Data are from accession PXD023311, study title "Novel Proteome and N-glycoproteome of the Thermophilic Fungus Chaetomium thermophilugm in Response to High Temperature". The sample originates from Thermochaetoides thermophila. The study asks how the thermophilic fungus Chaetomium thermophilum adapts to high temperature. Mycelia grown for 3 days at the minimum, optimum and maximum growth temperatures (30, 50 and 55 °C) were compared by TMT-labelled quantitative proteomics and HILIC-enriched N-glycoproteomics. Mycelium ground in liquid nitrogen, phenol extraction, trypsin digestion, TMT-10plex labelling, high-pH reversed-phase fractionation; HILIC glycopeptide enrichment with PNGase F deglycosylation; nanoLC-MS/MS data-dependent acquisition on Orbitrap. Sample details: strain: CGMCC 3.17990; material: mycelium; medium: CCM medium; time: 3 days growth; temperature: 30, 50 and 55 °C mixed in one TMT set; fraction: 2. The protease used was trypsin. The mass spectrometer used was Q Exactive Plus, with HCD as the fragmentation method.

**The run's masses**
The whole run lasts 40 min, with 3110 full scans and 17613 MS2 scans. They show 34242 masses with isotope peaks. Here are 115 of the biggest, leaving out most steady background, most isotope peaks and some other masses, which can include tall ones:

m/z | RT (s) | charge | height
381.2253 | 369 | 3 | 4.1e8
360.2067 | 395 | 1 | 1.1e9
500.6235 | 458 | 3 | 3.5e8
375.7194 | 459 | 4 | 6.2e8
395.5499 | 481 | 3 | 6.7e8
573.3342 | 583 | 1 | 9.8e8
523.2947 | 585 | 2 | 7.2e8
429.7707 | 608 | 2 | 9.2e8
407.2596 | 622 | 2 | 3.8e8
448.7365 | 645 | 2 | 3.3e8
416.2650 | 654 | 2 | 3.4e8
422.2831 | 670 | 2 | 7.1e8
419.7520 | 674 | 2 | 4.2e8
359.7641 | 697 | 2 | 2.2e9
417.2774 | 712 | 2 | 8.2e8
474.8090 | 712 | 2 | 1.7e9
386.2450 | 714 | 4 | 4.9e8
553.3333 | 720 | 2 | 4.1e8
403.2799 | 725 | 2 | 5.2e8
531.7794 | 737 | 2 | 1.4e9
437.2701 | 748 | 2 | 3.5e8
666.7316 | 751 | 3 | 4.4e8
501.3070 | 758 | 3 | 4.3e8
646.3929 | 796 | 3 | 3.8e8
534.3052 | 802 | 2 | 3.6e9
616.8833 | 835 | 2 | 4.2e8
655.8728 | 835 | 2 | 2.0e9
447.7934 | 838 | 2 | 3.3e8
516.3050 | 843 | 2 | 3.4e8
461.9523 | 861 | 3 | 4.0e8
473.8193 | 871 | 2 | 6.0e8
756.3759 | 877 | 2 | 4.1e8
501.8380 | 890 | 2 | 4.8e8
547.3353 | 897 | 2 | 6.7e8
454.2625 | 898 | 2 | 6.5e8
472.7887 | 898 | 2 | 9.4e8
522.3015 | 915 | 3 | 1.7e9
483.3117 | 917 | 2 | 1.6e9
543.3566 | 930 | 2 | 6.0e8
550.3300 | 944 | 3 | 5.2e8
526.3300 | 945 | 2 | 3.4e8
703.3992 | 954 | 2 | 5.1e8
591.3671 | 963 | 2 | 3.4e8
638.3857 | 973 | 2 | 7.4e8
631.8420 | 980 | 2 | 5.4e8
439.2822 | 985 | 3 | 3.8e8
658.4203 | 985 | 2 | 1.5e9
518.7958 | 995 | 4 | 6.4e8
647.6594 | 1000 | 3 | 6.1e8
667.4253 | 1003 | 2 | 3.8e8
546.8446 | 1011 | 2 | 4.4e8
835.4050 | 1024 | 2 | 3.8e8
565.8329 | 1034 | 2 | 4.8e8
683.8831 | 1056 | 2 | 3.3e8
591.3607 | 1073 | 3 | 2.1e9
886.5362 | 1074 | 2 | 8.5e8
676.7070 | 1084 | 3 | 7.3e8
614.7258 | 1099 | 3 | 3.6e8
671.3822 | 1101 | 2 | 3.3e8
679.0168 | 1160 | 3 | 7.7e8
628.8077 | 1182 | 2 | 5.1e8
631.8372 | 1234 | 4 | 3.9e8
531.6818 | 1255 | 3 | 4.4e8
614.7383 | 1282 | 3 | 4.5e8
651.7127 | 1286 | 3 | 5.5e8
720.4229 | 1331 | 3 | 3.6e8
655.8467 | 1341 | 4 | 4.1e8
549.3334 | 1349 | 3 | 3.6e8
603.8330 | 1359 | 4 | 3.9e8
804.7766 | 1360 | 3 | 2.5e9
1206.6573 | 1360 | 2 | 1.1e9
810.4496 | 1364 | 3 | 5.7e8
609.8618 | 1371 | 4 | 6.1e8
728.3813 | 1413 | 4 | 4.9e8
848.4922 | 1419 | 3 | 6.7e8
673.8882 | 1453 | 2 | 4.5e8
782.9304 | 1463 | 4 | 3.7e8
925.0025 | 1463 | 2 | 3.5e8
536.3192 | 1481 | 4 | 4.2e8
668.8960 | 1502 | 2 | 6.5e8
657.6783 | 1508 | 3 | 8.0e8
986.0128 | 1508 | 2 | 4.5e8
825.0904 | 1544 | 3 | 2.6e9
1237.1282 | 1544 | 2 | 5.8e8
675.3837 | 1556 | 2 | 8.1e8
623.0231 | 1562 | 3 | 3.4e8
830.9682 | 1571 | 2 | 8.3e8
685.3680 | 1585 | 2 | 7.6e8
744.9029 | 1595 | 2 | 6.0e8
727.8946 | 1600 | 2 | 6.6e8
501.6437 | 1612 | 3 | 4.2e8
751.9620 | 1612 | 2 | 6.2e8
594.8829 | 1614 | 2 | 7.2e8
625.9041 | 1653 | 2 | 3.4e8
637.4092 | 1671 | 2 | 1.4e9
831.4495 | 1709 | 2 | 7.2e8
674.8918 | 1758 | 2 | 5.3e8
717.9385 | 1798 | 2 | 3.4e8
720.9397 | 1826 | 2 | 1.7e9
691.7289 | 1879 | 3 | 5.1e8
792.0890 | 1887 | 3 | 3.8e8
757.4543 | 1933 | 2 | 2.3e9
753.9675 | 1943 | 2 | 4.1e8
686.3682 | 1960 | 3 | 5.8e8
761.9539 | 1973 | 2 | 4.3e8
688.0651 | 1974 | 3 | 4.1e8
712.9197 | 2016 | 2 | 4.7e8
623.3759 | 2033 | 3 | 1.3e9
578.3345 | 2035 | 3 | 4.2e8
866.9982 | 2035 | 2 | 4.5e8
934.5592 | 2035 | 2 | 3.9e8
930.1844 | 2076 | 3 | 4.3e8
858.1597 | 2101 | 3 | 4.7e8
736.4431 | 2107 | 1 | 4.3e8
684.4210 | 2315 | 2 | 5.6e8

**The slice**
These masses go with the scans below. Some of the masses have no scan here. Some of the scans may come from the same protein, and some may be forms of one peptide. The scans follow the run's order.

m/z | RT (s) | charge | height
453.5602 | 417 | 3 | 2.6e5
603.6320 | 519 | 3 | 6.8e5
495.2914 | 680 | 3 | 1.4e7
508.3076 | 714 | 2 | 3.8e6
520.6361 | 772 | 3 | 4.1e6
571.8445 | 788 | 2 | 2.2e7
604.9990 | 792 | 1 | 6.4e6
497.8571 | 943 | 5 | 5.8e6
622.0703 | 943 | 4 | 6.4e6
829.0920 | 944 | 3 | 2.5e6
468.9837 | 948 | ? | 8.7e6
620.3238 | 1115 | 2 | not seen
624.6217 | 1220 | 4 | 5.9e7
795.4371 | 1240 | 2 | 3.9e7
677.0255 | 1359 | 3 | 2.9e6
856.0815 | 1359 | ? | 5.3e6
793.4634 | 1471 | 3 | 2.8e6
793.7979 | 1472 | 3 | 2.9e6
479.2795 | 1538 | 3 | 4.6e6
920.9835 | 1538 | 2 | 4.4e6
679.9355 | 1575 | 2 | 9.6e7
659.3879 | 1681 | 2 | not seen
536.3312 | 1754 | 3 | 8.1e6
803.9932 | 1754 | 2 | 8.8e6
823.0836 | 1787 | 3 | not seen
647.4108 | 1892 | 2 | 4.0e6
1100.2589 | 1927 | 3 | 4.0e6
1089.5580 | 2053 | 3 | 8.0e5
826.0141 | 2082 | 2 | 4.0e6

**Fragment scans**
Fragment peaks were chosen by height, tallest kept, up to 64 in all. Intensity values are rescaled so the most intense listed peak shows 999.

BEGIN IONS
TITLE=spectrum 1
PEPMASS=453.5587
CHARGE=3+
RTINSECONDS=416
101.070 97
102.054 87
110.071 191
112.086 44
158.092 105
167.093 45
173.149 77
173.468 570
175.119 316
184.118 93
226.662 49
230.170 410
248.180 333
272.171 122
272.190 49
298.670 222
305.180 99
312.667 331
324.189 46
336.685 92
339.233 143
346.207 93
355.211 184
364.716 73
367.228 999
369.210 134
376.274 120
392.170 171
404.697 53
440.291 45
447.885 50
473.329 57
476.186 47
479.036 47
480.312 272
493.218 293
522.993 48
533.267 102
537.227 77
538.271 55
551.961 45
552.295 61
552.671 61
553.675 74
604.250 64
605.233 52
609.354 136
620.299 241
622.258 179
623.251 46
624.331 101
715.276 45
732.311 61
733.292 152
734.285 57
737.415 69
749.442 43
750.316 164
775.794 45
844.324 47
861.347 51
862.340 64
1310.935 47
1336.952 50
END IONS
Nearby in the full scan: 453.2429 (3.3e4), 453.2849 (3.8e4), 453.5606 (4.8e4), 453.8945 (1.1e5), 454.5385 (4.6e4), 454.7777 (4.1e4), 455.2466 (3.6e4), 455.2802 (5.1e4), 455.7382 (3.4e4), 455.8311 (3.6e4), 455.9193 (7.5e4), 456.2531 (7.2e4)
Top candidate: [+229.1629]-HIQ[+0.9840]QETGC[+57.0215]R (prob. 0.99)
Assignments:
| m/z | ion |
|---|---|
| 175.119 | y1 +R |
| 392.170 | y3 +GC[+57.0215] |
| 493.218 | y4 +T |
| 622.258 | y5 +E |
| 750.316 | y6 +Q |
| 367.228 | b1 +[+229.1629]-H |
| 184.118 | b1^2+ |
| 480.312 | b2 +I |
| 609.354 | b3 +Q[+0.9840] |
| 305.180 | b3^2+ |
| 737.415 | b4 +Q |
| 369.210 | b4^2+ |
| 158.092 | y1-17 |
| 476.186 | y4-17 |
| 604.250 | y5-18 |
| 605.233 | y5-17 |
| 732.311 | y6-18 |
| 733.292 | y6-17 |
| 861.347 | y7-18 |
| 862.340 | y7-17 |
| 339.233 | a1 |
| 447.885 | p-17^3+ |
| 101.070 | Imm-Q |
| 102.054 | Imm-E |
| 110.071 | Imm-H |
| 112.086 | Imm-R-17 |
| 230.170 | tag ion |

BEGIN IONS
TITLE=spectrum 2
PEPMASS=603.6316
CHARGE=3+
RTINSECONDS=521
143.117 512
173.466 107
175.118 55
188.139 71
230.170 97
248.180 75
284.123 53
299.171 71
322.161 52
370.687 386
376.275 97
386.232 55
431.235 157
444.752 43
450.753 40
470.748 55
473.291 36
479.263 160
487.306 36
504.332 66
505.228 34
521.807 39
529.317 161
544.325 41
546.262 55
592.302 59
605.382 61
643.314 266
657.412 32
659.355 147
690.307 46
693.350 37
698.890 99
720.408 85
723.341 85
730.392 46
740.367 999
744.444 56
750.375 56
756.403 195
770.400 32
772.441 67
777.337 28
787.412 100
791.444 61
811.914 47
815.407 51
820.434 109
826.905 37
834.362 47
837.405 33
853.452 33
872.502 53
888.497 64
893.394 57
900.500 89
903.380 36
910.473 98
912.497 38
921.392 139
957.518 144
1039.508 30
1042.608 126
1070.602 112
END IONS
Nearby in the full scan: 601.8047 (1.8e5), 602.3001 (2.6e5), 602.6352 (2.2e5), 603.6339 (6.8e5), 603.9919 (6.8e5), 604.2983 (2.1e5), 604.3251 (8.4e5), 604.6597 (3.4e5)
Top candidate: [+229.1629]-C[+57.0215]DQGSGSPADTQK[+229.1629] (prob. 0.99)
Assignments:
| m/z | ion |
|---|---|
| 376.275 | y1 +K[+229.1629] |
| 504.332 | y2 +Q |
| 605.382 | y3 +T |
| 720.408 | y4 +D |
| 791.444 | y5 +A |
| 888.497 | y6 +P |
| 444.752 | y6^2+ |
| 505.228 | b2 +[+229.1629]-C[+57.0215]D |
| 690.307 | b4 +QG |
| 777.337 | b5 +S |
| 834.362 | b6 +G |
| 921.392 | b7 +S |
| 487.306 | y2-17 |
| 957.518 | y7-18 |
| 479.263 | y7-18^2+ |
| 903.380 | b7-18 |
| 893.394 | a7 |
| 230.170 | tag ion |

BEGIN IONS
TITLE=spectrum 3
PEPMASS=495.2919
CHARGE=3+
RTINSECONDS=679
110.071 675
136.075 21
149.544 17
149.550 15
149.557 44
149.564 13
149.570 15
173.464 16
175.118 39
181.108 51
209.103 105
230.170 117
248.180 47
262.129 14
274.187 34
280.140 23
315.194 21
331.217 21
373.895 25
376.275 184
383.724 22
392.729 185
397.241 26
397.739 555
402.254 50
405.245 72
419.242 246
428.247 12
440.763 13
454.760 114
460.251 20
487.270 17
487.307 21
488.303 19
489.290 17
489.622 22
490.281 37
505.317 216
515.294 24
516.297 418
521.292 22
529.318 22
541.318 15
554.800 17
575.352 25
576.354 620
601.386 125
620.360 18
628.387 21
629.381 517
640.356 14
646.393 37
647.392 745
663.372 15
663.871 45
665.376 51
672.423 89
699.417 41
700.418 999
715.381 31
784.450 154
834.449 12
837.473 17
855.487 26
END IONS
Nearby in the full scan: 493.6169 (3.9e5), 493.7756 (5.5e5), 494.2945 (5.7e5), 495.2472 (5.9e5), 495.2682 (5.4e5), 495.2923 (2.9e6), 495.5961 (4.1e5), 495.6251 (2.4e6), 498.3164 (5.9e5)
Top candidate: [+229.1629]-TANLAHAAEK[+229.1629] (prob. 0.99)
Assignments:
| m/z | ion |
|---|---|
| 376.275 | y1 +K[+229.1629] |
| 505.317 | y2 +E |
| 576.354 | y3 +A |
| 647.392 | y4 +A |
| 784.450 | y5 +H |
| 392.729 | y5^2+ |
| 855.487 | y6 +A |
| 428.247 | y6^2+ |
| 331.217 | b1 +[+229.1629]-T |
| 402.254 | b2 +A |
| 516.297 | b3 +N |
| 629.381 | b4 +L |
| 700.418 | b5 +A |
| 837.473 | b6 +H |
| 419.242 | b6^2+ |
| 454.760 | b7^2+ +A |
| 490.281 | b8^2+ +A |
| 554.800 | b9^2+ +E |
| 487.307 | y2-18 |
| 315.194 | y4-18^2+ |
| 383.724 | y5-18^2+ |
| 488.303 | a3 |
| 601.386 | a4 |
| 672.423 | a5 |
| 489.290 | p-18^3+ |
| 181.108 | internal AH-28 |
| 209.103 | internal AH |
| 280.140 | internal AHA |
| 110.071 | Imm-H |
| 230.170 | tag ion |
| 489.622 | p-18^3+ 13C |

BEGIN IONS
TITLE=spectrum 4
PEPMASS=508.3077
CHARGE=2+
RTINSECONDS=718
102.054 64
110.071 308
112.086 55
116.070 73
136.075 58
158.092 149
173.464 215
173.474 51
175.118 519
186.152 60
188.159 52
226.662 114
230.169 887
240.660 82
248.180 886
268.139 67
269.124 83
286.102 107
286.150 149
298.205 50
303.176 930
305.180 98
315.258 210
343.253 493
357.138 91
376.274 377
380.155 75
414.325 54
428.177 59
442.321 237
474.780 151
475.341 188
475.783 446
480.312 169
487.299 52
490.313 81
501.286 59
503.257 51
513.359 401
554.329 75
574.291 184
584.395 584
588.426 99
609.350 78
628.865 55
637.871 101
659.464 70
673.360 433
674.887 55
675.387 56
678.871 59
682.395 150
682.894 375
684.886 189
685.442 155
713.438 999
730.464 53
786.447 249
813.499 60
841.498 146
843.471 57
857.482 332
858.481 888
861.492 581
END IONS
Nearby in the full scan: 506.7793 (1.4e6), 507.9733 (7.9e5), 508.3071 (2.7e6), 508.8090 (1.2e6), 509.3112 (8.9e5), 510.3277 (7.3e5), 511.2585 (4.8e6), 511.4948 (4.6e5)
Top candidate: [+229.1629]-LVAAEQR (prob. 0.99)
Assignments:
| m/z | ion |
|---|---|
| 175.118 | y1 +R |
| 303.176 | y2 +Q |
| 503.257 | y4 +AE |
| 574.291 | y5 +A |
| 673.360 | y6 +V |
| 343.253 | b1 +[+229.1629]-L |
| 442.321 | b2 +V |
| 513.359 | b3 +A |
| 584.395 | b4 +A |
| 713.438 | b5 +E |
| 841.498 | b6 +Q |
| 158.092 | y1-17 |
| 286.150 | y2-17 |
| 315.258 | a1 |
| 414.325 | a2 |
| 685.442 | a5 |
| 813.499 | a6 |
| 102.054 | Imm-E |
| 112.086 | Imm-R-17 |
| 230.169 | tag ion |

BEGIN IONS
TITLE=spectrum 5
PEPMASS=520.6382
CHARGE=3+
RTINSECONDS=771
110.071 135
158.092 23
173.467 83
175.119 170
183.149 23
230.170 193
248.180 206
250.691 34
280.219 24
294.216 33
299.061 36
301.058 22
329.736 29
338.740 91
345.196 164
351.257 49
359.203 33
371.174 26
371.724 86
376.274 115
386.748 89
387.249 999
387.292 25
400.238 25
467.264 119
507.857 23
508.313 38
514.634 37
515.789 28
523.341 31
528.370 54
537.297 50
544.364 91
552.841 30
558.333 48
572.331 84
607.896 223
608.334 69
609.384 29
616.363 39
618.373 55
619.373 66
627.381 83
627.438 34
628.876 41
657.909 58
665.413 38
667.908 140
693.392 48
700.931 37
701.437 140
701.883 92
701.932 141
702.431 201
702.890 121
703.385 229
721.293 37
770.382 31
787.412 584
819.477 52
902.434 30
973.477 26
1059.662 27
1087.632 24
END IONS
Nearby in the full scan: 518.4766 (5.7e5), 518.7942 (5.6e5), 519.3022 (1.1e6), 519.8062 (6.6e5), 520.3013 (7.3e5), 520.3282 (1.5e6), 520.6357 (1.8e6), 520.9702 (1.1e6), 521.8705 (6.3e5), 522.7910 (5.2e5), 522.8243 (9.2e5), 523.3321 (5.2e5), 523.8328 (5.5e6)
Top candidate: [+229.1629]-K[+229.1629]AN[+0.9840]C[+57.0215]PIIER (prob. 0.99)
Assignments:
| m/z | ion |
|---|---|
| 175.119 | y1 +R |
| 627.381 | y5 |
| 787.412 | y6 +C[+57.0215] |
| 902.434 | y7 +N[+0.9840] |
| 973.477 | y8 +A |
| 294.216 | b1^2+ +[+229.1629]-K[+229.1629] |
| 329.736 | b2^2+ +A |
| 387.249 | b3^2+ +N[+0.9840] |
| 467.264 | b4^2+ +C[+57.0215] |
| 515.789 | b5^2+ +P |
| 572.331 | b6^2+ +I |
| 628.876 | b7^2+ +I |
| 693.392 | b8^2+ +E |
| 158.092 | y1-17 |
| 770.382 | y6-17 |
| 514.634 | p-18^3+ |
| 371.174 | internal C[+57.0215]PI |
| 230.170 | tag ion |

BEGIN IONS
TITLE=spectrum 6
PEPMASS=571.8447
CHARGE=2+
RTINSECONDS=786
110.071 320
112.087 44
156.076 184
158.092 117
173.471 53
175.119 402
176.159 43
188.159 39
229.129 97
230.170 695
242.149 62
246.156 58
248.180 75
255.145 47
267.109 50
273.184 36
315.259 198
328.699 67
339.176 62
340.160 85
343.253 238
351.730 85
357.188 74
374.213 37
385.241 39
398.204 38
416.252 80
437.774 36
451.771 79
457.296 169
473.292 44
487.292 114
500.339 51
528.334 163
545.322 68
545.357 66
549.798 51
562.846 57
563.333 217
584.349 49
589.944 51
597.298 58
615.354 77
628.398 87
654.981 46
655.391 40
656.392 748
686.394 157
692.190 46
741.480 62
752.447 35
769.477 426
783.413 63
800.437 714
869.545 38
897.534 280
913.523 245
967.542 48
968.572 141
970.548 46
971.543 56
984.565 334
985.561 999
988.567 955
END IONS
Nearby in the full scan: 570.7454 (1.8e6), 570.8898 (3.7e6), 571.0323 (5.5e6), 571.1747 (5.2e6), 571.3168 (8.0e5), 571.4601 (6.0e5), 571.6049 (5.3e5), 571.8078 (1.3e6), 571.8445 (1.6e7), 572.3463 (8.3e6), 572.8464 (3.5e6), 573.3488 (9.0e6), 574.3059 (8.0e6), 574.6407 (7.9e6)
Top candidate: [+229.1629]-INAQIQAR (prob. 0.99)
Assignments:
| m/z | ion |
|---|---|
| 175.119 | y1 +R |
| 246.156 | y2 +A |
| 374.213 | y3 +Q |
| 615.354 | y5 +QI |
| 686.394 | y6 +A |
| 800.437 | y7 +N |
| 343.253 | b1 +[+229.1629]-I |
| 457.296 | b2 +N |
| 528.334 | b3 +A |
| 656.392 | b4 +Q |
| 769.477 | b5 +I |
| 897.534 | b6 +Q |
| 968.572 | b7 +A |
| 158.092 | y1-17 |
| 229.129 | y2-17 |
| 357.188 | y3-17 |
| 783.413 | y7-17 |
| 752.447 | b5-17 |
| 315.259 | a1 |
| 500.339 | a3 |
| 628.398 | a4 |
| 741.480 | a5 |
| 869.545 | a6 |
| 563.333 | p-17^2+ |
| 242.149 | internal QI |
| 112.087 | Imm-R-17 |
| 230.170 | tag ion |

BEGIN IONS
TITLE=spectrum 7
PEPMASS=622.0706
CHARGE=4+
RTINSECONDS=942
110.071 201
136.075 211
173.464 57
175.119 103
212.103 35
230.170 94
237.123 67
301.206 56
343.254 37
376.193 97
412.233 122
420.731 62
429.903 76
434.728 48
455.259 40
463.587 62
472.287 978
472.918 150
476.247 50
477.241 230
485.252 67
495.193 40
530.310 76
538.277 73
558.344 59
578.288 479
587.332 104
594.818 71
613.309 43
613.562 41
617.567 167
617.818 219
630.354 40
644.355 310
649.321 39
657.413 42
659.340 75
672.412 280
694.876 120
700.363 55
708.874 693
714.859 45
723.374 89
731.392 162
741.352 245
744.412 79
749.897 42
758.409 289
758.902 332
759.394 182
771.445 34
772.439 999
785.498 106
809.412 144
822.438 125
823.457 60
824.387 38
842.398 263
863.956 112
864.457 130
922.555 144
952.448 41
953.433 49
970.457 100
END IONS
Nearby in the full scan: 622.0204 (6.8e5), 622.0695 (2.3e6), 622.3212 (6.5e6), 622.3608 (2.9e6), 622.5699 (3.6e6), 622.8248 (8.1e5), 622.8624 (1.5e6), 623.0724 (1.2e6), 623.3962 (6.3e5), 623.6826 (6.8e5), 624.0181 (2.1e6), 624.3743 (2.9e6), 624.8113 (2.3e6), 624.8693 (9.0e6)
Top candidate: [+229.1629]-IITDLHHNNEVQTYTTSNR (prob. 0.99)
Assignments:
| m/z | ion |
|---|---|
| 175.119 | y1 +R |
| 376.193 | y3 +SN |
| 477.241 | y4 +T |
| 578.288 | y5 +T |
| 741.352 | y6 +Y |
| 842.398 | y7 +T |
| 970.457 | y8 +Q |
| 343.254 | b1 +[+229.1629]-I |
| 672.412 | b4 +ITD |
| 785.498 | b5 +L |
| 922.555 | b6 +H |
| 530.310 | b7^2+ +H |
| 587.332 | b8^2+ +N |
| 644.355 | b9^2+ +N |
| 429.903 | b9^3+ |
| 708.874 | b10^2+ +E |
| 472.918 | b10^3+ |
| 758.409 | b11^2+ +V |
| 822.438 | b12^2+ +Q |
| 824.387 | y7-18 |
| 952.448 | y8-18 |
| 953.433 | y8-17 |
| 700.363 | b10-17^2+ |
| 749.897 | b11-17^2+ |
| 863.956 | b13-18^2+ |
| 617.567 | p-18^4+ |
| 617.818 | p-17^4+ |
| 495.193 | internal HNNE |
| 110.071 | Imm-H |
| 136.075 | Imm-Y |
| 230.170 | tag ion |
| 864.457 | b13-18^2+ 13C |

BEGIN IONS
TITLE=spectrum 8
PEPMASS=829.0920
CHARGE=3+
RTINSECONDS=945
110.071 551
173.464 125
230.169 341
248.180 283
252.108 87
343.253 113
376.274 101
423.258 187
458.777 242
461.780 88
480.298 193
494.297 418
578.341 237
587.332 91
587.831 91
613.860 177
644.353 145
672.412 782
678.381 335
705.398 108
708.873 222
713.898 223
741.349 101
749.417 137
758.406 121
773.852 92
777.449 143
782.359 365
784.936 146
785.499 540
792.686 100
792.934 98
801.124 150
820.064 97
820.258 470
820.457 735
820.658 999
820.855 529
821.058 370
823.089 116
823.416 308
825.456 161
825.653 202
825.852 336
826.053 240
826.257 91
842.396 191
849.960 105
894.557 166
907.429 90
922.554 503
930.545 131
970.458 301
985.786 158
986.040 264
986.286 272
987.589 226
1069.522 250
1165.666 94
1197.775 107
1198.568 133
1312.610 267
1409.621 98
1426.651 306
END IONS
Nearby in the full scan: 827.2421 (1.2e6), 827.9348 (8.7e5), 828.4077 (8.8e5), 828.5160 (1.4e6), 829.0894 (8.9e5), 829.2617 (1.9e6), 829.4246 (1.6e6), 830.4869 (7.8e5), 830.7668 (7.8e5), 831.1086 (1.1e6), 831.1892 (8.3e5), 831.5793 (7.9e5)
The same neutral mass as scan 7, at another charge and at about the same time. Recurring here: scan 7's b6, b8^2+, b9^2+, b10^2+, b11^2+, y6, y7 and y8.
Top candidate: [+229.1629]-IITDLHHNNEVQTYTTSNR (prob. 0.99)
Assignments:
| m/z | ion |
|---|---|
| 741.349 | y6 |
| 842.396 | y7 +T |
| 970.458 | y8 +Q |
| 1069.522 | y9 +V |
| 1198.568 | y10 +E |
| 1312.610 | y11 +N |
| 1426.651 | y12 +N |
| 782.359 | y13^2+ +H |
| 907.429 | y15^2+ +LH |
| 343.253 | b1 +[+229.1629]-I |
| 672.412 | b4 +ITD |
| 785.499 | b5 +L |
| 922.554 | b6 +H |
| 461.780 | b6^2+ |
| 587.332 | b8^2+ +HN |
| 644.353 | b9^2+ +N |
| 708.873 | b10^2+ +E |
| 758.406 | b11^2+ +V |
| 1409.621 | y12-17 |
| 773.852 | y13-17^2+ |
| 894.557 | a6 |
| 823.089 | p-18^3+ |
| 823.416 | p-17^3+ |
| 110.071 | Imm-H |
| 230.169 | tag ion |
| 587.831 | b8^2+ 13C |

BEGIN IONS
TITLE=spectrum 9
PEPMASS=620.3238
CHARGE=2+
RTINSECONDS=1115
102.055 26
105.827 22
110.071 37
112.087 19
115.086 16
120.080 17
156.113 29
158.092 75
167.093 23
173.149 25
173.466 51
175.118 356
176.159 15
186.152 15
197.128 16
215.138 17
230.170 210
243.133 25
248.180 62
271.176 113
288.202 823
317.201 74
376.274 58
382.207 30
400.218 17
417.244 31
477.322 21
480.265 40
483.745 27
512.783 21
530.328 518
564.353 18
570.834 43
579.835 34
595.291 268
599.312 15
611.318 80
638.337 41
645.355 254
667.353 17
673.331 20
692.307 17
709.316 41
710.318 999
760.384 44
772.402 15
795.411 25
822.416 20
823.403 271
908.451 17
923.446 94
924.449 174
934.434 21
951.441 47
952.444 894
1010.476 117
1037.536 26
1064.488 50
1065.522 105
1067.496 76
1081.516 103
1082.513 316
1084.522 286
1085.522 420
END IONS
Top candidate: [+229.1629]-SYDDIEIR (prob. 0.99)
Assignments:
| m/z | ion |
|---|---|
| 175.118 | y1 +R |
| 288.202 | y2 +I |
| 417.244 | y3 +E |
| 530.328 | y4 +I |
| 645.355 | y5 +D |
| 760.384 | y6 +D |
| 923.446 | y7 +Y |
| 317.201 | b1 +[+229.1629]-S |
| 480.265 | b2 +Y |
| 595.291 | b3 +D |
| 710.318 | b4 +D |
| 823.403 | b5 +I |
| 952.444 | b6 +E |
| 1065.522 | b7 +I |
| 158.092 | y1-17 |
| 271.176 | y2-17 |
| 400.218 | y3-17 |
| 692.307 | b4-18 |
| 934.434 | b6-18 |
| 795.411 | a5 |
| 924.449 | a6 |
| 1037.536 | a7 |
| 611.318 | p-18^2+ |
| 215.138 | internal IE-28 |
| 243.133 | internal IE |
| 102.055 | Imm-E |
| 112.087 | Imm-R-17 |
| 230.170 | tag ion |

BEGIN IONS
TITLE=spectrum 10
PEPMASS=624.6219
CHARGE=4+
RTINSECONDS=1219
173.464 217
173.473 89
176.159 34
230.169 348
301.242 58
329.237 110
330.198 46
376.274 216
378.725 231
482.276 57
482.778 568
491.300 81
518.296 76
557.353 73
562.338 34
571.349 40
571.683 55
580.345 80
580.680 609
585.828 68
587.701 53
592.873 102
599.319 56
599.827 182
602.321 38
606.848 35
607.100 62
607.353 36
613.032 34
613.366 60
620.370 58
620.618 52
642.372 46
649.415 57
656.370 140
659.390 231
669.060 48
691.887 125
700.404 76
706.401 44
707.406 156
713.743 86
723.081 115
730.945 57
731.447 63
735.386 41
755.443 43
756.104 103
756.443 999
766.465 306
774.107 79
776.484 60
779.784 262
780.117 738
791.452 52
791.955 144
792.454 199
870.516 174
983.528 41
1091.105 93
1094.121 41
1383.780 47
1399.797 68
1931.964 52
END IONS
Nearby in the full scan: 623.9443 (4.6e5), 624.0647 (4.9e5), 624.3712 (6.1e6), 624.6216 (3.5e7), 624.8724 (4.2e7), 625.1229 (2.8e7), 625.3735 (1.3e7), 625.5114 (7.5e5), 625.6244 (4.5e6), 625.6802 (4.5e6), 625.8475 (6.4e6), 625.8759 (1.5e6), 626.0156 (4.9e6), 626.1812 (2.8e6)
Top candidate: no peptide assigned

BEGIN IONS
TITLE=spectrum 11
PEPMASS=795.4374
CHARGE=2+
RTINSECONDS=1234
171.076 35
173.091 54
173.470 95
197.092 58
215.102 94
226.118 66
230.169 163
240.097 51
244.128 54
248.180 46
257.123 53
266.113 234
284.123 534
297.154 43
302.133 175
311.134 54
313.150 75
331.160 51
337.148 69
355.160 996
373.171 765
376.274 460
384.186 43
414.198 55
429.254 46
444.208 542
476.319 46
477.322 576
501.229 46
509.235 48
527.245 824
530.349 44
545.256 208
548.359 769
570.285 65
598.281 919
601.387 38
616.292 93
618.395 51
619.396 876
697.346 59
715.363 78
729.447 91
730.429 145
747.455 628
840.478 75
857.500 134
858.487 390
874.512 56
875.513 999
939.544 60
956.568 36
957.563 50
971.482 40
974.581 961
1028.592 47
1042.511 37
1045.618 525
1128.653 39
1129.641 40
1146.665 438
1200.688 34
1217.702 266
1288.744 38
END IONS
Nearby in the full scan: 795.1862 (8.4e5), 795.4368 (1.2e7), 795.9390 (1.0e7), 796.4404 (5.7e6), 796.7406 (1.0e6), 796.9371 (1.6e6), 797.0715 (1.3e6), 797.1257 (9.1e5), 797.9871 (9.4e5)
Top candidate: [+42.0106]-ATSAATAVQQAATK[+229.1629] (prob. 0.99)
Assignments:
| m/z | ion |
|---|---|
| 376.274 | y1 +K[+229.1629] |
| 477.322 | y2 +T |
| 548.359 | y3 +A |
| 619.396 | y4 +A |
| 747.455 | y5 +Q |
| 875.513 | y6 +Q |
| 974.581 | y7 +V |
| 1045.618 | y8 +A |
| 1146.665 | y9 +T |
| 1217.702 | y10 +A |
| 1288.744 | y11 +A |
| 215.102 | b2 +[+42.0106]-AT |
| 302.133 | b3 +S |
| 373.171 | b4 +A |
| 444.208 | b5 +A |
| 545.256 | b6 +T |
| 616.292 | b7 +A |
| 715.363 | b8 +V |
| 971.482 | b10 +QQ |
| 1042.511 | b11 +A |
| 530.349 | y3-18 |
| 601.387 | y4-18 |
| 729.447 | y5-18 |
| 730.429 | y5-17 |
| 857.500 | y6-18 |
| 858.487 | y6-17 |
| 956.568 | y7-18 |
| 957.563 | y7-17 |
| 1028.592 | y8-17 |
| 1128.653 | y9-18 |
| 1129.641 | y9-17 |
| 197.092 | b2-18 |
| 284.123 | b3-18 |
| 355.160 | b4-18 |
| 527.245 | b6-18 |
| 598.281 | b7-18 |
| 697.346 | b8-18 |
| 173.091 | internal AT |
| 226.118 | internal AAT-18 |
| 244.128 | internal AAT |
| 257.123 | internal QQ |
| 331.160 | internal TSAA |
| 230.169 | tag ion |

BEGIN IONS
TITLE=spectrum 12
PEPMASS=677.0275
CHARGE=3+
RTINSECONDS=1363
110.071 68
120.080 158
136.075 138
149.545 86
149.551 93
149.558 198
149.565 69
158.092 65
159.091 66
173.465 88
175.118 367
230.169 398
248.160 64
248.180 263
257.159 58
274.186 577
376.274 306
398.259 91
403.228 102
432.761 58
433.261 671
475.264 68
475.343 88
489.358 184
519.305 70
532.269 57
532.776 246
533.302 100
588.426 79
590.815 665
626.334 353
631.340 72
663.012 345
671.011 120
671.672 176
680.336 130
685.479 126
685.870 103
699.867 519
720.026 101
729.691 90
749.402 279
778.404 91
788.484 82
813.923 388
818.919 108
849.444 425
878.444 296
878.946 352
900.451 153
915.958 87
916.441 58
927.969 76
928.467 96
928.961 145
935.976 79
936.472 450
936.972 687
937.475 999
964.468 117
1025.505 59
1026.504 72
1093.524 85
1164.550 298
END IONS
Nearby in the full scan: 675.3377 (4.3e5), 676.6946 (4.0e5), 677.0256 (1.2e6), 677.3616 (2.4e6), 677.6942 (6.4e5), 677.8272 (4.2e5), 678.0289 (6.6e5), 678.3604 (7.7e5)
Top candidate: [+229.1629]-YK[+229.1629]DAEDAFVEEVR (prob. 0.99)
Assignments:
| m/z | ion |
|---|---|
| 175.118 | y1 +R |
| 274.186 | y2 +V |
| 403.228 | y3 +E |
| 532.269 | y4 +E |
| 631.340 | y5 +V |
| 778.404 | y6 +F |
| 849.444 | y7 +A |
| 964.468 | y8 +D |
| 1164.550 | y10 +AE |
| 818.919 | y12^2+ +K[+229.1629]D |
| 433.261 | b3^2+ +[+229.1629]-YK[+229.1629]D |
| 533.302 | b5^2+ +AE |
| 590.815 | b6^2+ +D |
| 626.334 | b7^2+ +A |
| 699.867 | b8^2+ +F |
| 749.402 | b9^2+ +V |
| 813.923 | b10^2+ +E |
| 878.444 | b11^2+ +E |
| 158.092 | y1-17 |
| 257.159 | y2-17 |
| 120.080 | Imm-F |
| 136.075 | Imm-Y |
| 230.169 | tag ion |
| 878.946 | b11^2+ 13C |

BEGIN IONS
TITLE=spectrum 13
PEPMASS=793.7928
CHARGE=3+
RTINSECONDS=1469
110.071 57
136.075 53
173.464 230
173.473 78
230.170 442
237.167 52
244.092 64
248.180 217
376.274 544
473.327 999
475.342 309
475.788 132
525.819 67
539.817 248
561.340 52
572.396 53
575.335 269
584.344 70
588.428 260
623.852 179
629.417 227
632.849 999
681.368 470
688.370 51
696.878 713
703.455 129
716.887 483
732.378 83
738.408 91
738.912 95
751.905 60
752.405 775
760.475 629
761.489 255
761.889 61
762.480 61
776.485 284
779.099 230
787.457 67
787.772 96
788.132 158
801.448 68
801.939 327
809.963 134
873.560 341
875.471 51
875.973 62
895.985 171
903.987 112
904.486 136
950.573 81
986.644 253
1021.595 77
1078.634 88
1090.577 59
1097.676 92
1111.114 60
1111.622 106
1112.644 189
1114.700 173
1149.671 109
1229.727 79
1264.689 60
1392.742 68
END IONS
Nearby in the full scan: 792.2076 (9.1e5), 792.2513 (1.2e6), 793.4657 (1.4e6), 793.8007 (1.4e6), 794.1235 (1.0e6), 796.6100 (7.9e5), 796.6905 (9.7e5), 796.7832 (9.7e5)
Top candidate: [+229.1629]-TK[+229.1629]GGSLEDDAAVFGVPK[+229.1629] via the M+1 peak (prob. 0.99)
Assignments:
| m/z | ion |
|---|---|
| 376.274 | y1 +K[+229.1629] |
| 473.327 | y2 +P |
| 237.167 | y2^2+ |
| 572.396 | y3 +V |
| 629.417 | y4 +G |
| 776.485 | y5 +F |
| 623.852 | b8^2+ |
| 681.368 | b9^2+ +D |
| 716.887 | b10^2+ +A |
| 752.405 | b11^2+ +A |
| 801.939 | b12^2+ +V |
| 875.471 | b13^2+ +F |
| 903.987 | b14^2+ +G |
| 787.457 | p-18^3+ |
| 787.772 | p-17^3+ |
| 230.170 | tag ion |
| 875.973 | b13^2+ 13C |
| 904.486 | b14^2+ 13C |

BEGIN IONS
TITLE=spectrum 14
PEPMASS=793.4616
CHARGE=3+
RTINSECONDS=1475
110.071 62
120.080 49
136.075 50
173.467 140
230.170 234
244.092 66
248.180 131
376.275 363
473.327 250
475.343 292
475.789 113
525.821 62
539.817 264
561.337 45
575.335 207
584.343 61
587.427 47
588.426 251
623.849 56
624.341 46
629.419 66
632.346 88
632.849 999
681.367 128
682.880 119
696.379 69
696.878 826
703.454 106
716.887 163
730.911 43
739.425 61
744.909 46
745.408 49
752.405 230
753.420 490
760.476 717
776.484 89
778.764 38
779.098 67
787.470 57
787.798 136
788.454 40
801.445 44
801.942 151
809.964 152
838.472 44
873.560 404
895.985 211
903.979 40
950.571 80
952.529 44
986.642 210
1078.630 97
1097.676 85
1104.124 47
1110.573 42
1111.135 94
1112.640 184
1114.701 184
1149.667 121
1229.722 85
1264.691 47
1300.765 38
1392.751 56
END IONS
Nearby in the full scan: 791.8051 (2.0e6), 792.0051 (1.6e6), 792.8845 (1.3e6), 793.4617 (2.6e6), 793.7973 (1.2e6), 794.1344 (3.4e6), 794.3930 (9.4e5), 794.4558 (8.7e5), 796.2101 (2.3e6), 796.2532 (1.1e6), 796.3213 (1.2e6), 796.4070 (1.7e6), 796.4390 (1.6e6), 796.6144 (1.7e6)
Top candidate: [+229.1629]-TK[+229.1629]GGSLEDDAAVFGVPK[+229.1629] (prob. 0.90)
Assignments:
| m/z | ion |
|---|---|
| 376.275 | y1 +K[+229.1629] |
| 473.327 | y2 +P |
| 629.419 | y4 +GV |
| 776.484 | y5 +F |
| 624.341 | y10^2+ |
| 745.408 | y12^2+ +LE |
| 623.849 | b8^2+ |
| 681.367 | b9^2+ +D |
| 716.887 | b10^2+ +A |
| 752.405 | b11^2+ +A |
| 801.942 | b12^2+ +V |
| 903.979 | b14^2+ +FG |
| 120.080 | Imm-F |
| 230.170 | tag ion |

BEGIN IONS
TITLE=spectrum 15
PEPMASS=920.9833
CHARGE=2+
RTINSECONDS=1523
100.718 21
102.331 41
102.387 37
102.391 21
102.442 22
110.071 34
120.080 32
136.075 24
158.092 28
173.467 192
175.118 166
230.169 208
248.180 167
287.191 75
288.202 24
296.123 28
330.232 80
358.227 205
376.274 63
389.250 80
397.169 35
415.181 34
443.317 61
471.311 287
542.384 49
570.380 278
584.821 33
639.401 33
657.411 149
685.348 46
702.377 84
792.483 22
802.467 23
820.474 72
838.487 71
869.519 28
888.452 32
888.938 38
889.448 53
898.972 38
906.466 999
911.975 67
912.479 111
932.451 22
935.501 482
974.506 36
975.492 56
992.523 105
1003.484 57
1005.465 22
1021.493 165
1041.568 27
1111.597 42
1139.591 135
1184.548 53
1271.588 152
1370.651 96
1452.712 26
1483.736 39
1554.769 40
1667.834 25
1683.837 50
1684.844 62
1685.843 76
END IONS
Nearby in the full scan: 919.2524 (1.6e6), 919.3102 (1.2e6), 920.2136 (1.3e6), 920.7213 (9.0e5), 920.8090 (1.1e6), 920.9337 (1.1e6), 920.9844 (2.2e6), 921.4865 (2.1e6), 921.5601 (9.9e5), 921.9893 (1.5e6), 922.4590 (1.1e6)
Top candidate: [+229.1629]-GALVSYN[+0.9840]GFPSETLR (prob. 0.99)
Assignments:
| m/z | ion |
|---|---|
| 175.118 | y1 +R |
| 288.202 | y2 +L |
| 389.250 | y3 +T |
| 702.377 | y6 +PSE |
| 906.466 | y8 +GF |
| 1021.493 | y9 +N[+0.9840] |
| 1184.548 | y10 +Y |
| 1271.588 | y11 +S |
| 1370.651 | y12 +V |
| 1483.736 | y13 +L |
| 1554.769 | y14 +A |
| 287.191 | b1 +[+229.1629]-G |
| 358.227 | b2 +A |
| 471.311 | b3 +L |
| 570.380 | b4 +V |
| 657.411 | b5 +S |
| 820.474 | b6 +Y |
| 935.501 | b7 +N[+0.9840] |
| 992.523 | b8 +G |
| 1139.591 | b9 +F |
| 1452.712 | b12 +PSE |
| 158.092 | y1-17 |
| 685.348 | y6-17 |
| 888.452 | y8-18 |
| 1003.484 | y9-18 |
| 639.401 | b5-18 |
| 802.467 | b6-18 |
| 974.506 | b8-18 |
| 975.492 | b8-17 |
| 330.232 | a2 |
| 443.317 | a3 |
| 542.384 | a4 |
| 792.483 | a6 |
| 1111.597 | a9 |
| 911.975 | p-18^2+ |
| 415.181 | internal PSET |
| 120.080 | Imm-F |
| 136.075 | Imm-Y |
| 230.169 | tag ion |
| 912.479 | p-18^2+ 13C |

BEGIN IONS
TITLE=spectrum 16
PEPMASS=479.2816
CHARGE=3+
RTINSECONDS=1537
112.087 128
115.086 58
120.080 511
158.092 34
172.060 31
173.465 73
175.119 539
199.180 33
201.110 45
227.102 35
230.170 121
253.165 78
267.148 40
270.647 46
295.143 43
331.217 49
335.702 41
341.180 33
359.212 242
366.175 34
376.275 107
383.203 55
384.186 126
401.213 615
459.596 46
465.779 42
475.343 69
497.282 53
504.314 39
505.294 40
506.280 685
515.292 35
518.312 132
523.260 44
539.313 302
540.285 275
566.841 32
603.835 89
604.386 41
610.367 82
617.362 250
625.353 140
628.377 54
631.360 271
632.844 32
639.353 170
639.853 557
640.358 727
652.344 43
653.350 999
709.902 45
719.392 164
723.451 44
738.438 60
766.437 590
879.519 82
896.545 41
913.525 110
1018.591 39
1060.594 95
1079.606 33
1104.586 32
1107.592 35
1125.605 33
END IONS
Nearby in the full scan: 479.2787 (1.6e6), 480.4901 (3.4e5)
Top candidate: [+229.1629]-EFFLLRPER (prob. 0.99)
Assignments:
| m/z | ion |
|---|---|
| 175.119 | y1 +R |
| 401.213 | y3 +PE |
| 201.110 | y3^2+ |
| 335.702 | y5^2+ +LR |
| 465.779 | y7^2+ +FL |
| 539.313 | y8^2+ +F |
| 359.212 | b1 +[+229.1629]-E |
| 506.280 | b2 +F |
| 653.350 | b3 +F |
| 766.437 | b4 +L |
| 879.519 | b5 +L |
| 518.312 | b6^2+ +R |
| 566.841 | b7^2+ +P |
| 631.360 | b8^2+ +E |
| 158.092 | y1-17 |
| 383.203 | y3-18 |
| 384.186 | y3-17 |
| 540.285 | y4-17 |
| 270.647 | y4-17^2+ |
| 913.525 | y7-17 |
| 1060.594 | y8-17 |
| 1018.591 | b6-17 |
| 331.217 | a1 |
| 625.353 | a3 |
| 738.438 | a4 |
| 227.102 | internal PE |
| 267.148 | internal FF-28 |
| 295.143 | internal FF |
| 112.087 | Imm-R-17 |
| 120.080 | Imm-F |
| 230.170 | tag ion |

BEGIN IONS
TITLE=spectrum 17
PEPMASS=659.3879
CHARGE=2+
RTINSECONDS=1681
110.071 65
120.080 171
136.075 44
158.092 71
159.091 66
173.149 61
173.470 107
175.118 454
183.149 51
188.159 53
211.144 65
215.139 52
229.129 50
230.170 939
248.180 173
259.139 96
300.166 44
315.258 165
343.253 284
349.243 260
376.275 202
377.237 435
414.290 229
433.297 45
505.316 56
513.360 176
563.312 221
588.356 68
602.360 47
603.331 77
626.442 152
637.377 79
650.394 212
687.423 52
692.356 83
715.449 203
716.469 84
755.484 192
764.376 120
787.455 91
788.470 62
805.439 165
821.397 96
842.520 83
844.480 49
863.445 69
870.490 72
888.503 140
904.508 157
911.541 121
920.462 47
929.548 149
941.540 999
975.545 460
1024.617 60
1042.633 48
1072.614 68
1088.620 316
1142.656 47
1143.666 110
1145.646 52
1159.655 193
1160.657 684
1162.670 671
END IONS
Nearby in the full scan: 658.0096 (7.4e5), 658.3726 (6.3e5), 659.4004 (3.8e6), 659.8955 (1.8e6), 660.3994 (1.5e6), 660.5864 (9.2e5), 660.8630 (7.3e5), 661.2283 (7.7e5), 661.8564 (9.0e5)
Top candidate: [+229.1629]-FPELATIAAR (prob. 0.99)
Assignments:
| m/z | ion |
|---|---|
| 175.118 | y1 +R |
| 602.360 | y6 |
| 715.449 | y7 +L |
| 844.480 | y8 +E |
| 941.540 | y9 +P |
| 377.237 | b1 +[+229.1629]-F |
| 603.331 | b3 +PE |
| 787.455 | b5 +LA |
| 888.503 | b6 +T |
| 1072.614 | b8 +IA |
| 1143.666 | b9 +A |
| 158.092 | y1-17 |
| 229.129 | y2-17 |
| 300.166 | y3-17 |
| 870.490 | b6-18 |
| 349.243 | a1 |
| 120.080 | Imm-F |
| 230.170 | tag ion |
Probably co-isolated: [+229.1629]-LAVLESSLTR (2+, m/z 659.40): b2 414.290, b3 513.360, y5 563.312, b4 626.442, y6 692.356, b5 755.484, y7 805.439, b6 842.520, y8 904.508, b7 929.548, y9 975.545, b8 1042.633

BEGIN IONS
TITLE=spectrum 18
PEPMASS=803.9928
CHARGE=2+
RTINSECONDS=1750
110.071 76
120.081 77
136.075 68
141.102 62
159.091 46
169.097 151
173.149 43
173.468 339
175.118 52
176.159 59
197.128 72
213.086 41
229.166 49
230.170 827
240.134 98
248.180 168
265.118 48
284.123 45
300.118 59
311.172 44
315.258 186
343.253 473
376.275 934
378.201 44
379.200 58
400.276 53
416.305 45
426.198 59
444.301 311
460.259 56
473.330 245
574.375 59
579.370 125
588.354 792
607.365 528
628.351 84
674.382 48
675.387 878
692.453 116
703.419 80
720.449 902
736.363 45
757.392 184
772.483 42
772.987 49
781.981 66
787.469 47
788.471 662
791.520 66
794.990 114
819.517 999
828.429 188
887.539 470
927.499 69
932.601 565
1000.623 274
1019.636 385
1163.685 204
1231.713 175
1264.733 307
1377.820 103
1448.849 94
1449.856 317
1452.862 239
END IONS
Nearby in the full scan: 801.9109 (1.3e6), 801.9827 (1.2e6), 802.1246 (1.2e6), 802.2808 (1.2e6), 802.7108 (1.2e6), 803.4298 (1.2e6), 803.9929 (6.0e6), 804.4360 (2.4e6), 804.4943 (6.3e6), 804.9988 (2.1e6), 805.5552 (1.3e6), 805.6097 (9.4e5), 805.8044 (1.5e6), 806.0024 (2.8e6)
Top candidate: [+229.1629]-LTYLVISPDK[+229.1629] (prob. 0.99)
Assignments:
| m/z | ion |
|---|---|
| 376.275 | y1 +K[+229.1629] |
| 588.354 | y3 +PD |
| 675.387 | y4 +S |
| 788.471 | y5 +I |
| 887.539 | y6 +V |
| 1000.623 | y7 +L |
| 1163.685 | y8 +Y |
| 1264.733 | y9 +T |
| 343.253 | b1 +[+229.1629]-L |
| 444.301 | b2 +T |
| 607.365 | b3 +Y |
| 720.449 | b4 +L |
| 819.517 | b5 +V |
| 932.601 | b6 +I |
| 1019.636 | b7 +S |
| 1231.713 | b9 +PD |
| 315.258 | a1 |
| 416.305 | a2 |
| 579.370 | a3 |
| 692.453 | a4 |
| 791.520 | a5 |
| 794.990 | p-18^2+ |
| 213.086 | internal PD |
| 265.118 | internal TY |
| 300.118 | internal SPD |
| 378.201 | internal TYL |
| 136.075 | Imm-Y |
| 230.170 | tag ion |

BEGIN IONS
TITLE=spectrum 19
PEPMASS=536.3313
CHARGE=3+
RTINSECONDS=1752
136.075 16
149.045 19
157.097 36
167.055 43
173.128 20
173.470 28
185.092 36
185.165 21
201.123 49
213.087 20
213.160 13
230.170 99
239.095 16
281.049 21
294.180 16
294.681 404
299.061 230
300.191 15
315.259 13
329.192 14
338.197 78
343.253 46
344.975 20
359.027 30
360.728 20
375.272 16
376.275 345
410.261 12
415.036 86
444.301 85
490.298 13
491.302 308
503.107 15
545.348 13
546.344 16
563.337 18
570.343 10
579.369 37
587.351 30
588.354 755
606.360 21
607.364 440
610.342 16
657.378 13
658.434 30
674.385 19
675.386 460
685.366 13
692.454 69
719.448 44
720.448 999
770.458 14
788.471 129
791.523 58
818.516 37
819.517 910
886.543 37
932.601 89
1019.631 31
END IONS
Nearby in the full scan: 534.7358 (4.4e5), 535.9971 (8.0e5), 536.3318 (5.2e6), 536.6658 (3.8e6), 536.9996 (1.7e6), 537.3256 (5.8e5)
The same neutral mass as scan 18, at another charge and at about the same time. Recurring here: scan 18's b4, b5, b6, b7, y1, y3, y4 and y5.
Top candidate: [+229.1629]-LTYLVISPDK[+229.1629] (prob. 0.99)
Assignments:
| m/z | ion |
|---|---|
| 376.275 | y1 +K[+229.1629] |
| 491.302 | y2 +D |
| 588.354 | y3 +P |
| 294.681 | y3^2+ |
| 675.386 | y4 +S |
| 338.197 | y4^2+ |
| 788.471 | y5 +I |
| 343.253 | b1 +[+229.1629]-L |
| 444.301 | b2 +T |
| 607.364 | b3 +Y |
| 720.448 | b4 +L |
| 819.517 | b5 +V |
| 932.601 | b6 +I |
| 1019.631 | b7 +S |
| 570.343 | y3-18 |
| 657.378 | y4-18 |
| 329.192 | y4-18^2+ |
| 770.458 | y5-18 |
| 315.259 | a1 |
| 579.369 | a3 |
| 692.454 | a4 |
| 791.523 | a5 |
| 157.097 | internal SP-28 |
| 173.128 | internal IS-28 |
| 185.092 | internal SP |
| 185.165 | internal LV-28 |
| 201.123 | internal IS |
| 213.087 | internal PD |
| 213.160 | internal LV |
| 300.191 | internal VIS |
| 136.075 | Imm-Y |
| 230.170 | tag ion |

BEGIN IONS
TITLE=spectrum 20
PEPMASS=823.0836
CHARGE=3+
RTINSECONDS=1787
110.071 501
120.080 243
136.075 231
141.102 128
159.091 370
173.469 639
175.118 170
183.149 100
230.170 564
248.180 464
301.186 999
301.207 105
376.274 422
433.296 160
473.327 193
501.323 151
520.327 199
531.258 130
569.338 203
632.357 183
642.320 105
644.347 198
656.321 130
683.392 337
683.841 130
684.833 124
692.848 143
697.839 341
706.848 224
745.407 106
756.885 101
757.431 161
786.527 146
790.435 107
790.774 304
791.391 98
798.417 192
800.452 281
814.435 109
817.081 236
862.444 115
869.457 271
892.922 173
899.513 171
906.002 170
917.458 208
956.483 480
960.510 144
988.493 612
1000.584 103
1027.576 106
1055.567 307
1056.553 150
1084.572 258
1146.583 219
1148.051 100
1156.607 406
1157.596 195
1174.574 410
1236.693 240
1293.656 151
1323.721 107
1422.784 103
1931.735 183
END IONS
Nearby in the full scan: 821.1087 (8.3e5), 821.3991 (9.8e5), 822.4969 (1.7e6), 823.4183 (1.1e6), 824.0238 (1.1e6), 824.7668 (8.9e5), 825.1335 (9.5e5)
Top candidate: [+229.1629]-EGDILC[+57.0215]AWHTVSADYSGK[+229.1629] (prob. 0.99)
Assignments:
| m/z | ion |
|---|---|
| 376.274 | y1 +K[+229.1629] |
| 433.296 | y2 +G |
| 520.327 | y3 +S |
| 683.392 | y4 +Y |
| 798.417 | y5 +D |
| 869.457 | y6 +A |
| 956.483 | y7 +S |
| 1055.567 | y8 +V |
| 1156.607 | y9 +T |
| 1293.656 | y10 +H |
| 531.258 | b3 +[+229.1629]-EGD |
| 644.347 | b4 +I |
| 757.431 | b5 +L |
| 917.458 | b6 +C[+57.0215] |
| 988.493 | b7 +A |
| 1174.574 | b8 +W |
| 656.321 | b9^2+ +H |
| 706.848 | b10^2+ +T |
| 892.922 | b14^2+ |
| 697.839 | b10-18^2+ |
| 1146.583 | a8 |
| 817.081 | p-18^3+ |
| 110.071 | Imm-H |
| 136.075 | Imm-Y |
| 159.091 | Imm-W |
| 230.170 | tag ion |

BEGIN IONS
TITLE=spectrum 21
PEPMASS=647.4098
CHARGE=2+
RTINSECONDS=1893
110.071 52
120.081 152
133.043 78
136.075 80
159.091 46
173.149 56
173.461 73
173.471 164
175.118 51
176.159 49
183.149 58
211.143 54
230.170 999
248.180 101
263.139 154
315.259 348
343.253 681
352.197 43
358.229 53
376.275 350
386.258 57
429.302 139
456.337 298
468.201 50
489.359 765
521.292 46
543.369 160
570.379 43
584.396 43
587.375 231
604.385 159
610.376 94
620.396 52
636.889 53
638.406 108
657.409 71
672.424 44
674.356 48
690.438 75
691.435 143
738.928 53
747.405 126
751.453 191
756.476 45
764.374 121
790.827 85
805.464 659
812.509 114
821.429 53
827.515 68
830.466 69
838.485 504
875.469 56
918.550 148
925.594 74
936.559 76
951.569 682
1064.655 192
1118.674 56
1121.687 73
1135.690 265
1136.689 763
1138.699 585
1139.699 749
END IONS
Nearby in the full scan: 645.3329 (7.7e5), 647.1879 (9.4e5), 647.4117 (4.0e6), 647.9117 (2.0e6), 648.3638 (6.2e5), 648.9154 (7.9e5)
Top candidate: [+229.1629]-ILSFDLK[+229.1629] (prob. 0.99)
Assignments:
| m/z | ion |
|---|---|
| 376.275 | y1 +K[+229.1629] |
| 489.359 | y2 +L |
| 604.385 | y3 +D |
| 751.453 | y4 +F |
| 838.485 | y5 +S |
| 951.569 | y6 +L |
| 343.253 | b1 +[+229.1629]-I |
| 456.337 | b2 +L |
| 543.369 | b3 +S |
| 690.438 | b4 +F |
| 805.464 | b5 +D |
| 918.550 | b6 +L |
| 672.424 | b4-18 |
| 315.259 | a1 |
| 638.406 | p-18^2+ |
| 120.081 | Imm-F |
| 230.170 | tag ion |

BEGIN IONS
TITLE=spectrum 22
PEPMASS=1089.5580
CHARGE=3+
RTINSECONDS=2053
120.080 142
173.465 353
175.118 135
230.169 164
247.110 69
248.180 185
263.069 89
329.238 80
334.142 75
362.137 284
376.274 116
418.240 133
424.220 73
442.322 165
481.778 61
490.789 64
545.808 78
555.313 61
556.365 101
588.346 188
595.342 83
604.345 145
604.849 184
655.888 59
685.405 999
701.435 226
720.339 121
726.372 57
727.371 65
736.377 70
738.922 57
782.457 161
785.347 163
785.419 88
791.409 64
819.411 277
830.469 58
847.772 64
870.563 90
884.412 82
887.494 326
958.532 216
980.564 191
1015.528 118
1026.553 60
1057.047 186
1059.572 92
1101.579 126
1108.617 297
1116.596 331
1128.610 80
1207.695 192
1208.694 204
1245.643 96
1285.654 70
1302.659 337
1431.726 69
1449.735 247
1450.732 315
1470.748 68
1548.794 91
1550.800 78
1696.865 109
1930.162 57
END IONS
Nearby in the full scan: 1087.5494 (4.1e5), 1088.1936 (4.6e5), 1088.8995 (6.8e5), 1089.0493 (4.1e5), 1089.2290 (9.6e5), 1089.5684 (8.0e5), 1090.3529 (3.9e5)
Top candidate: [+229.1629]-VINEPPTQVM[+15.9949]DVFVFGEGTAGELGLGSVR via the M+3 peak (prob. 0.90)
Assignments:
| m/z | ion |
|---|---|
| 175.118 | y1 +R |
| 418.240 | y4 +GSV |
| 588.346 | y6 +GL |
| 701.435 | y7 +L |
| 830.469 | y8 +E |
| 887.494 | y9 +G |
| 958.532 | y10 +A |
| 1059.572 | y11 +T |
| 1116.596 | y12 +G |
| 1245.643 | y13 +E |
| 1302.659 | y14 +G |
| 1449.735 | y15 +F |
| 1548.794 | y16 +V |
| 329.238 | b1 +[+229.1629]-V |
| 442.322 | b2 +I |
| 556.365 | b3 +N |
| 685.405 | b4 +E |
| 782.457 | b5 +P |
| 980.564 | b7 +PT |
| 1108.617 | b8 +Q |
| 1207.695 | b9 +V |
| 1285.654 | y14-17 |
| 1431.726 | y15-18 |
| 1550.800 | b12-18 |
| 247.110 | internal VM[+15.9949] |
| 263.069 | internal M[+15.9949]D |
| 334.142 | internal FGE |
| 362.137 | internal VM[+15.9949]D |
| 424.220 | internal PPTQ |
| 120.080 | Imm-F |
| 230.169 | tag ion |
| 1208.694 | b9 13C |
| 1450.732 | y15 13C |

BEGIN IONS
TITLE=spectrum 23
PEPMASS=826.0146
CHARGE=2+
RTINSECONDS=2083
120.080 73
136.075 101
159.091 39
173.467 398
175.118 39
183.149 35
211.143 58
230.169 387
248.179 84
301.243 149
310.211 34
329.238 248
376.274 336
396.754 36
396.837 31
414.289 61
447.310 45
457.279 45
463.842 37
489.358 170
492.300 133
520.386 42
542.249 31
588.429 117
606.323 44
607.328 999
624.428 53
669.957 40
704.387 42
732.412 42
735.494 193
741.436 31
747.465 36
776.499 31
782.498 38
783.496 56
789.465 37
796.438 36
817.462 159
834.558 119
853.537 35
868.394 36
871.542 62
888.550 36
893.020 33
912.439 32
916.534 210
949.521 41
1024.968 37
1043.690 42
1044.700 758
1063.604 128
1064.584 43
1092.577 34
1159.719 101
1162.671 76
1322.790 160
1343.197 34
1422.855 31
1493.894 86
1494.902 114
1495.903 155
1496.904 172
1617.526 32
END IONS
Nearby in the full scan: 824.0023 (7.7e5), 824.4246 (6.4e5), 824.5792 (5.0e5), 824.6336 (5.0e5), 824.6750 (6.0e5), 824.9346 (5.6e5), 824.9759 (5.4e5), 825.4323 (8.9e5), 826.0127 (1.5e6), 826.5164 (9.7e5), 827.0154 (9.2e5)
Top candidate: [+229.1629]-VYDPIVFVLK[+229.1629] (prob. 0.99)
Assignments:
| m/z | ion |
|---|---|
| 376.274 | y1 +K[+229.1629] |
| 489.358 | y2 +L |
| 588.429 | y3 +V |
| 735.494 | y4 +F |
| 834.558 | y5 +V |
| 1044.700 | y7 +PI |
| 1159.719 | y8 +D |
| 1322.790 | y9 +Y |
| 329.238 | b1 +[+229.1629]-V |
| 492.300 | b2 +Y |
| 607.328 | b3 +D |
| 704.387 | b4 +P |
| 817.462 | b5 +I |
| 916.534 | b6 +V |
| 1063.604 | b7 +F |
| 1162.671 | b8 +V |
| 301.243 | a1 |
| 789.465 | a5 |
| 183.149 | internal PI-28 |
| 211.143 | internal PI |
| 310.211 | internal PIV |
| 457.279 | internal PIVF |
| 120.080 | Imm-F |
| 136.075 | Imm-Y |
| 230.169 | tag ion |

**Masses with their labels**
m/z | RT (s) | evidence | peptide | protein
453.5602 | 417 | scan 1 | [+229.1629]-HIQ[+0.9840]QETGC[+57.0215]R | K Homology domain-containing protein (G0S047)
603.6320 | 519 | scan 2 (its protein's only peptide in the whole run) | [+229.1629]-C[+57.0215]DQGSGSPADTQK[+229.1629] | Uncharacterized protein (G0SDZ7) (rests on one peptide)
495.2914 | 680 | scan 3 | [+229.1629]-TANLAHAAEK[+229.1629] | Hydrolase-like protein (G0SE61)
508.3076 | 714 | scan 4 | [+229.1629]-LVAAEQR | Cyclin-like domain-containing protein (G0SH78)
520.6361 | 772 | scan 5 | [+229.1629]-K[+229.1629]AN[+0.9840]C[+57.0215]PIIER | 40S ribosomal protein s5-like protein (G0S1Z0)
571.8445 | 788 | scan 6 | [+229.1629]-INAQIQAR | K Homology domain-containing protein (G0S047)
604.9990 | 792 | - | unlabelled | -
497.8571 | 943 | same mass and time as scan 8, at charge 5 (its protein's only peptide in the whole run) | [+229.1629]-IITDLHHNNEVQTYTTSNR | Endo-1,3(4)-beta-glucanase-like protein (G0S9V7) (rests on one peptide)
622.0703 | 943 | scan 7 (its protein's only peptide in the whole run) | [+229.1629]-IITDLHHNNEVQTYTTSNR | Endo-1,3(4)-beta-glucanase-like protein (G0S9V7) (rests on one peptide)
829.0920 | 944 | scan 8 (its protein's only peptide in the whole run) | [+229.1629]-IITDLHHNNEVQTYTTSNR | Endo-1,3(4)-beta-glucanase-like protein (G0S9V7) (rests on one peptide)
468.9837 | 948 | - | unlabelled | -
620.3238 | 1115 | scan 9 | [+229.1629]-SYDDIEIR | 40S ribosomal protein s5-like protein (G0S1Z0)
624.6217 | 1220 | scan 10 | unlabelled | -
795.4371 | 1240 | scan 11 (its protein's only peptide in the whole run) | [+42.0106]-ATSAATAVQQAATK[+229.1629] | Large ribosomal subunit protein uL23m (G0S5K1) (rests on one peptide)
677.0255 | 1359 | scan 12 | [+229.1629]-YK[+229.1629]DAEDAFVEEVR | DNA-directed RNA polymerase subunit beta (G0SBR6)
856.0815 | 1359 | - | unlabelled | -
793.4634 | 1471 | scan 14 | [+229.1629]-TK[+229.1629]GGSLEDDAAVFGVPK[+229.1629] | Cyclin-like domain-containing protein (G0SH78)
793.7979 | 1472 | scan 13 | [+229.1629]-TK[+229.1629]GGSLEDDAAVFGVPK[+229.1629] via the M+1 peak | Cyclin-like domain-containing protein (G0SH78)
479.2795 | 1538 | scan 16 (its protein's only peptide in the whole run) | [+229.1629]-EFFLLRPER | Armadillo-like helical domain-containing protein (G0RYX8) (rests on one peptide)
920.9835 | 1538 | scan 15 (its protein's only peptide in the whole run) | [+229.1629]-GALVSYN[+0.9840]GFPSETLR | Secreted protein (G0SB73) (rests on one peptide)
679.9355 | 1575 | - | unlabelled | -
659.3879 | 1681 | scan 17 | [+229.1629]-FPELATIAAR | Hydrolase-like protein (G0SE61)
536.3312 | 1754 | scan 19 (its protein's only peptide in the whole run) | [+229.1629]-LTYLVISPDK[+229.1629] | Synaptobrevin homolog YKT6 (G0S5G3) (rests on one peptide)
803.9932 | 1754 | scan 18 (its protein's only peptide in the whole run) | [+229.1629]-LTYLVISPDK[+229.1629] | Synaptobrevin homolog YKT6 (G0S5G3) (rests on one peptide)
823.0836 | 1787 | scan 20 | [+229.1629]-EGDILC[+57.0215]AWHTVSADYSGK[+229.1629] | DNA-directed RNA polymerase subunit beta (G0SBR6)
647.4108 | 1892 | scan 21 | [+229.1629]-ILSFDLK[+229.1629] | K Homology domain-containing protein (G0S047)
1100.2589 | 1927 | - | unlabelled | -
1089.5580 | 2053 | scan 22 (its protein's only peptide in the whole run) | [+229.1629]-VINEPPTQVM[+15.9949]DVFVFGEGTAGELGLGSVR via the M+3 peak | Putative regulator of chromosome condensation protein (G0S954) (rests on one peptide)
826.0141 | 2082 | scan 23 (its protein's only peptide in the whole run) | [+229.1629]-VYDPIVFVLK[+229.1629] | Sterol regulatory element-binding protein cleavage-activating protein (G0SGD6) (rests on one peptide)

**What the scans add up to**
- Scans 1, 6 and 21: 3 peptides of K Homology domain-containing protein (CTHT_0008720, G0S047, Chaetomium thermophilum). These scans cover residues 85-92, 271-279 and 684-690 of its 852 residues.
- Scans 3 and 17: 2 peptides of Hydrolase-like protein (CTHT_0062560, G0SE61, Chaetomium thermophilum). These scans cover residues 28-37 and 182-191 of its 305 residues.
- Scans 4, 13 and 14: 2 peptides of Cyclin-like domain-containing protein (CTHT_0069020, G0SH78, Chaetomium thermophilum). These scans cover residues 210-216 and 394-410 of its 425 residues.
- Scans 5 and 9: 2 peptides of 40S ribosomal protein s5-like protein (CTHT_0015350, G0S1Z0, Chaetomium thermophilum). These scans cover residues 34-41 and 71-79 of its 212 residues.
- Scans 12 and 20: 2 peptides of DNA-directed RNA polymerase subunit beta (CTHT_0054520, G0SBR6, Chaetomium thermophilum). These scans cover residues 857-874 and 887-899 of its 1235 residues.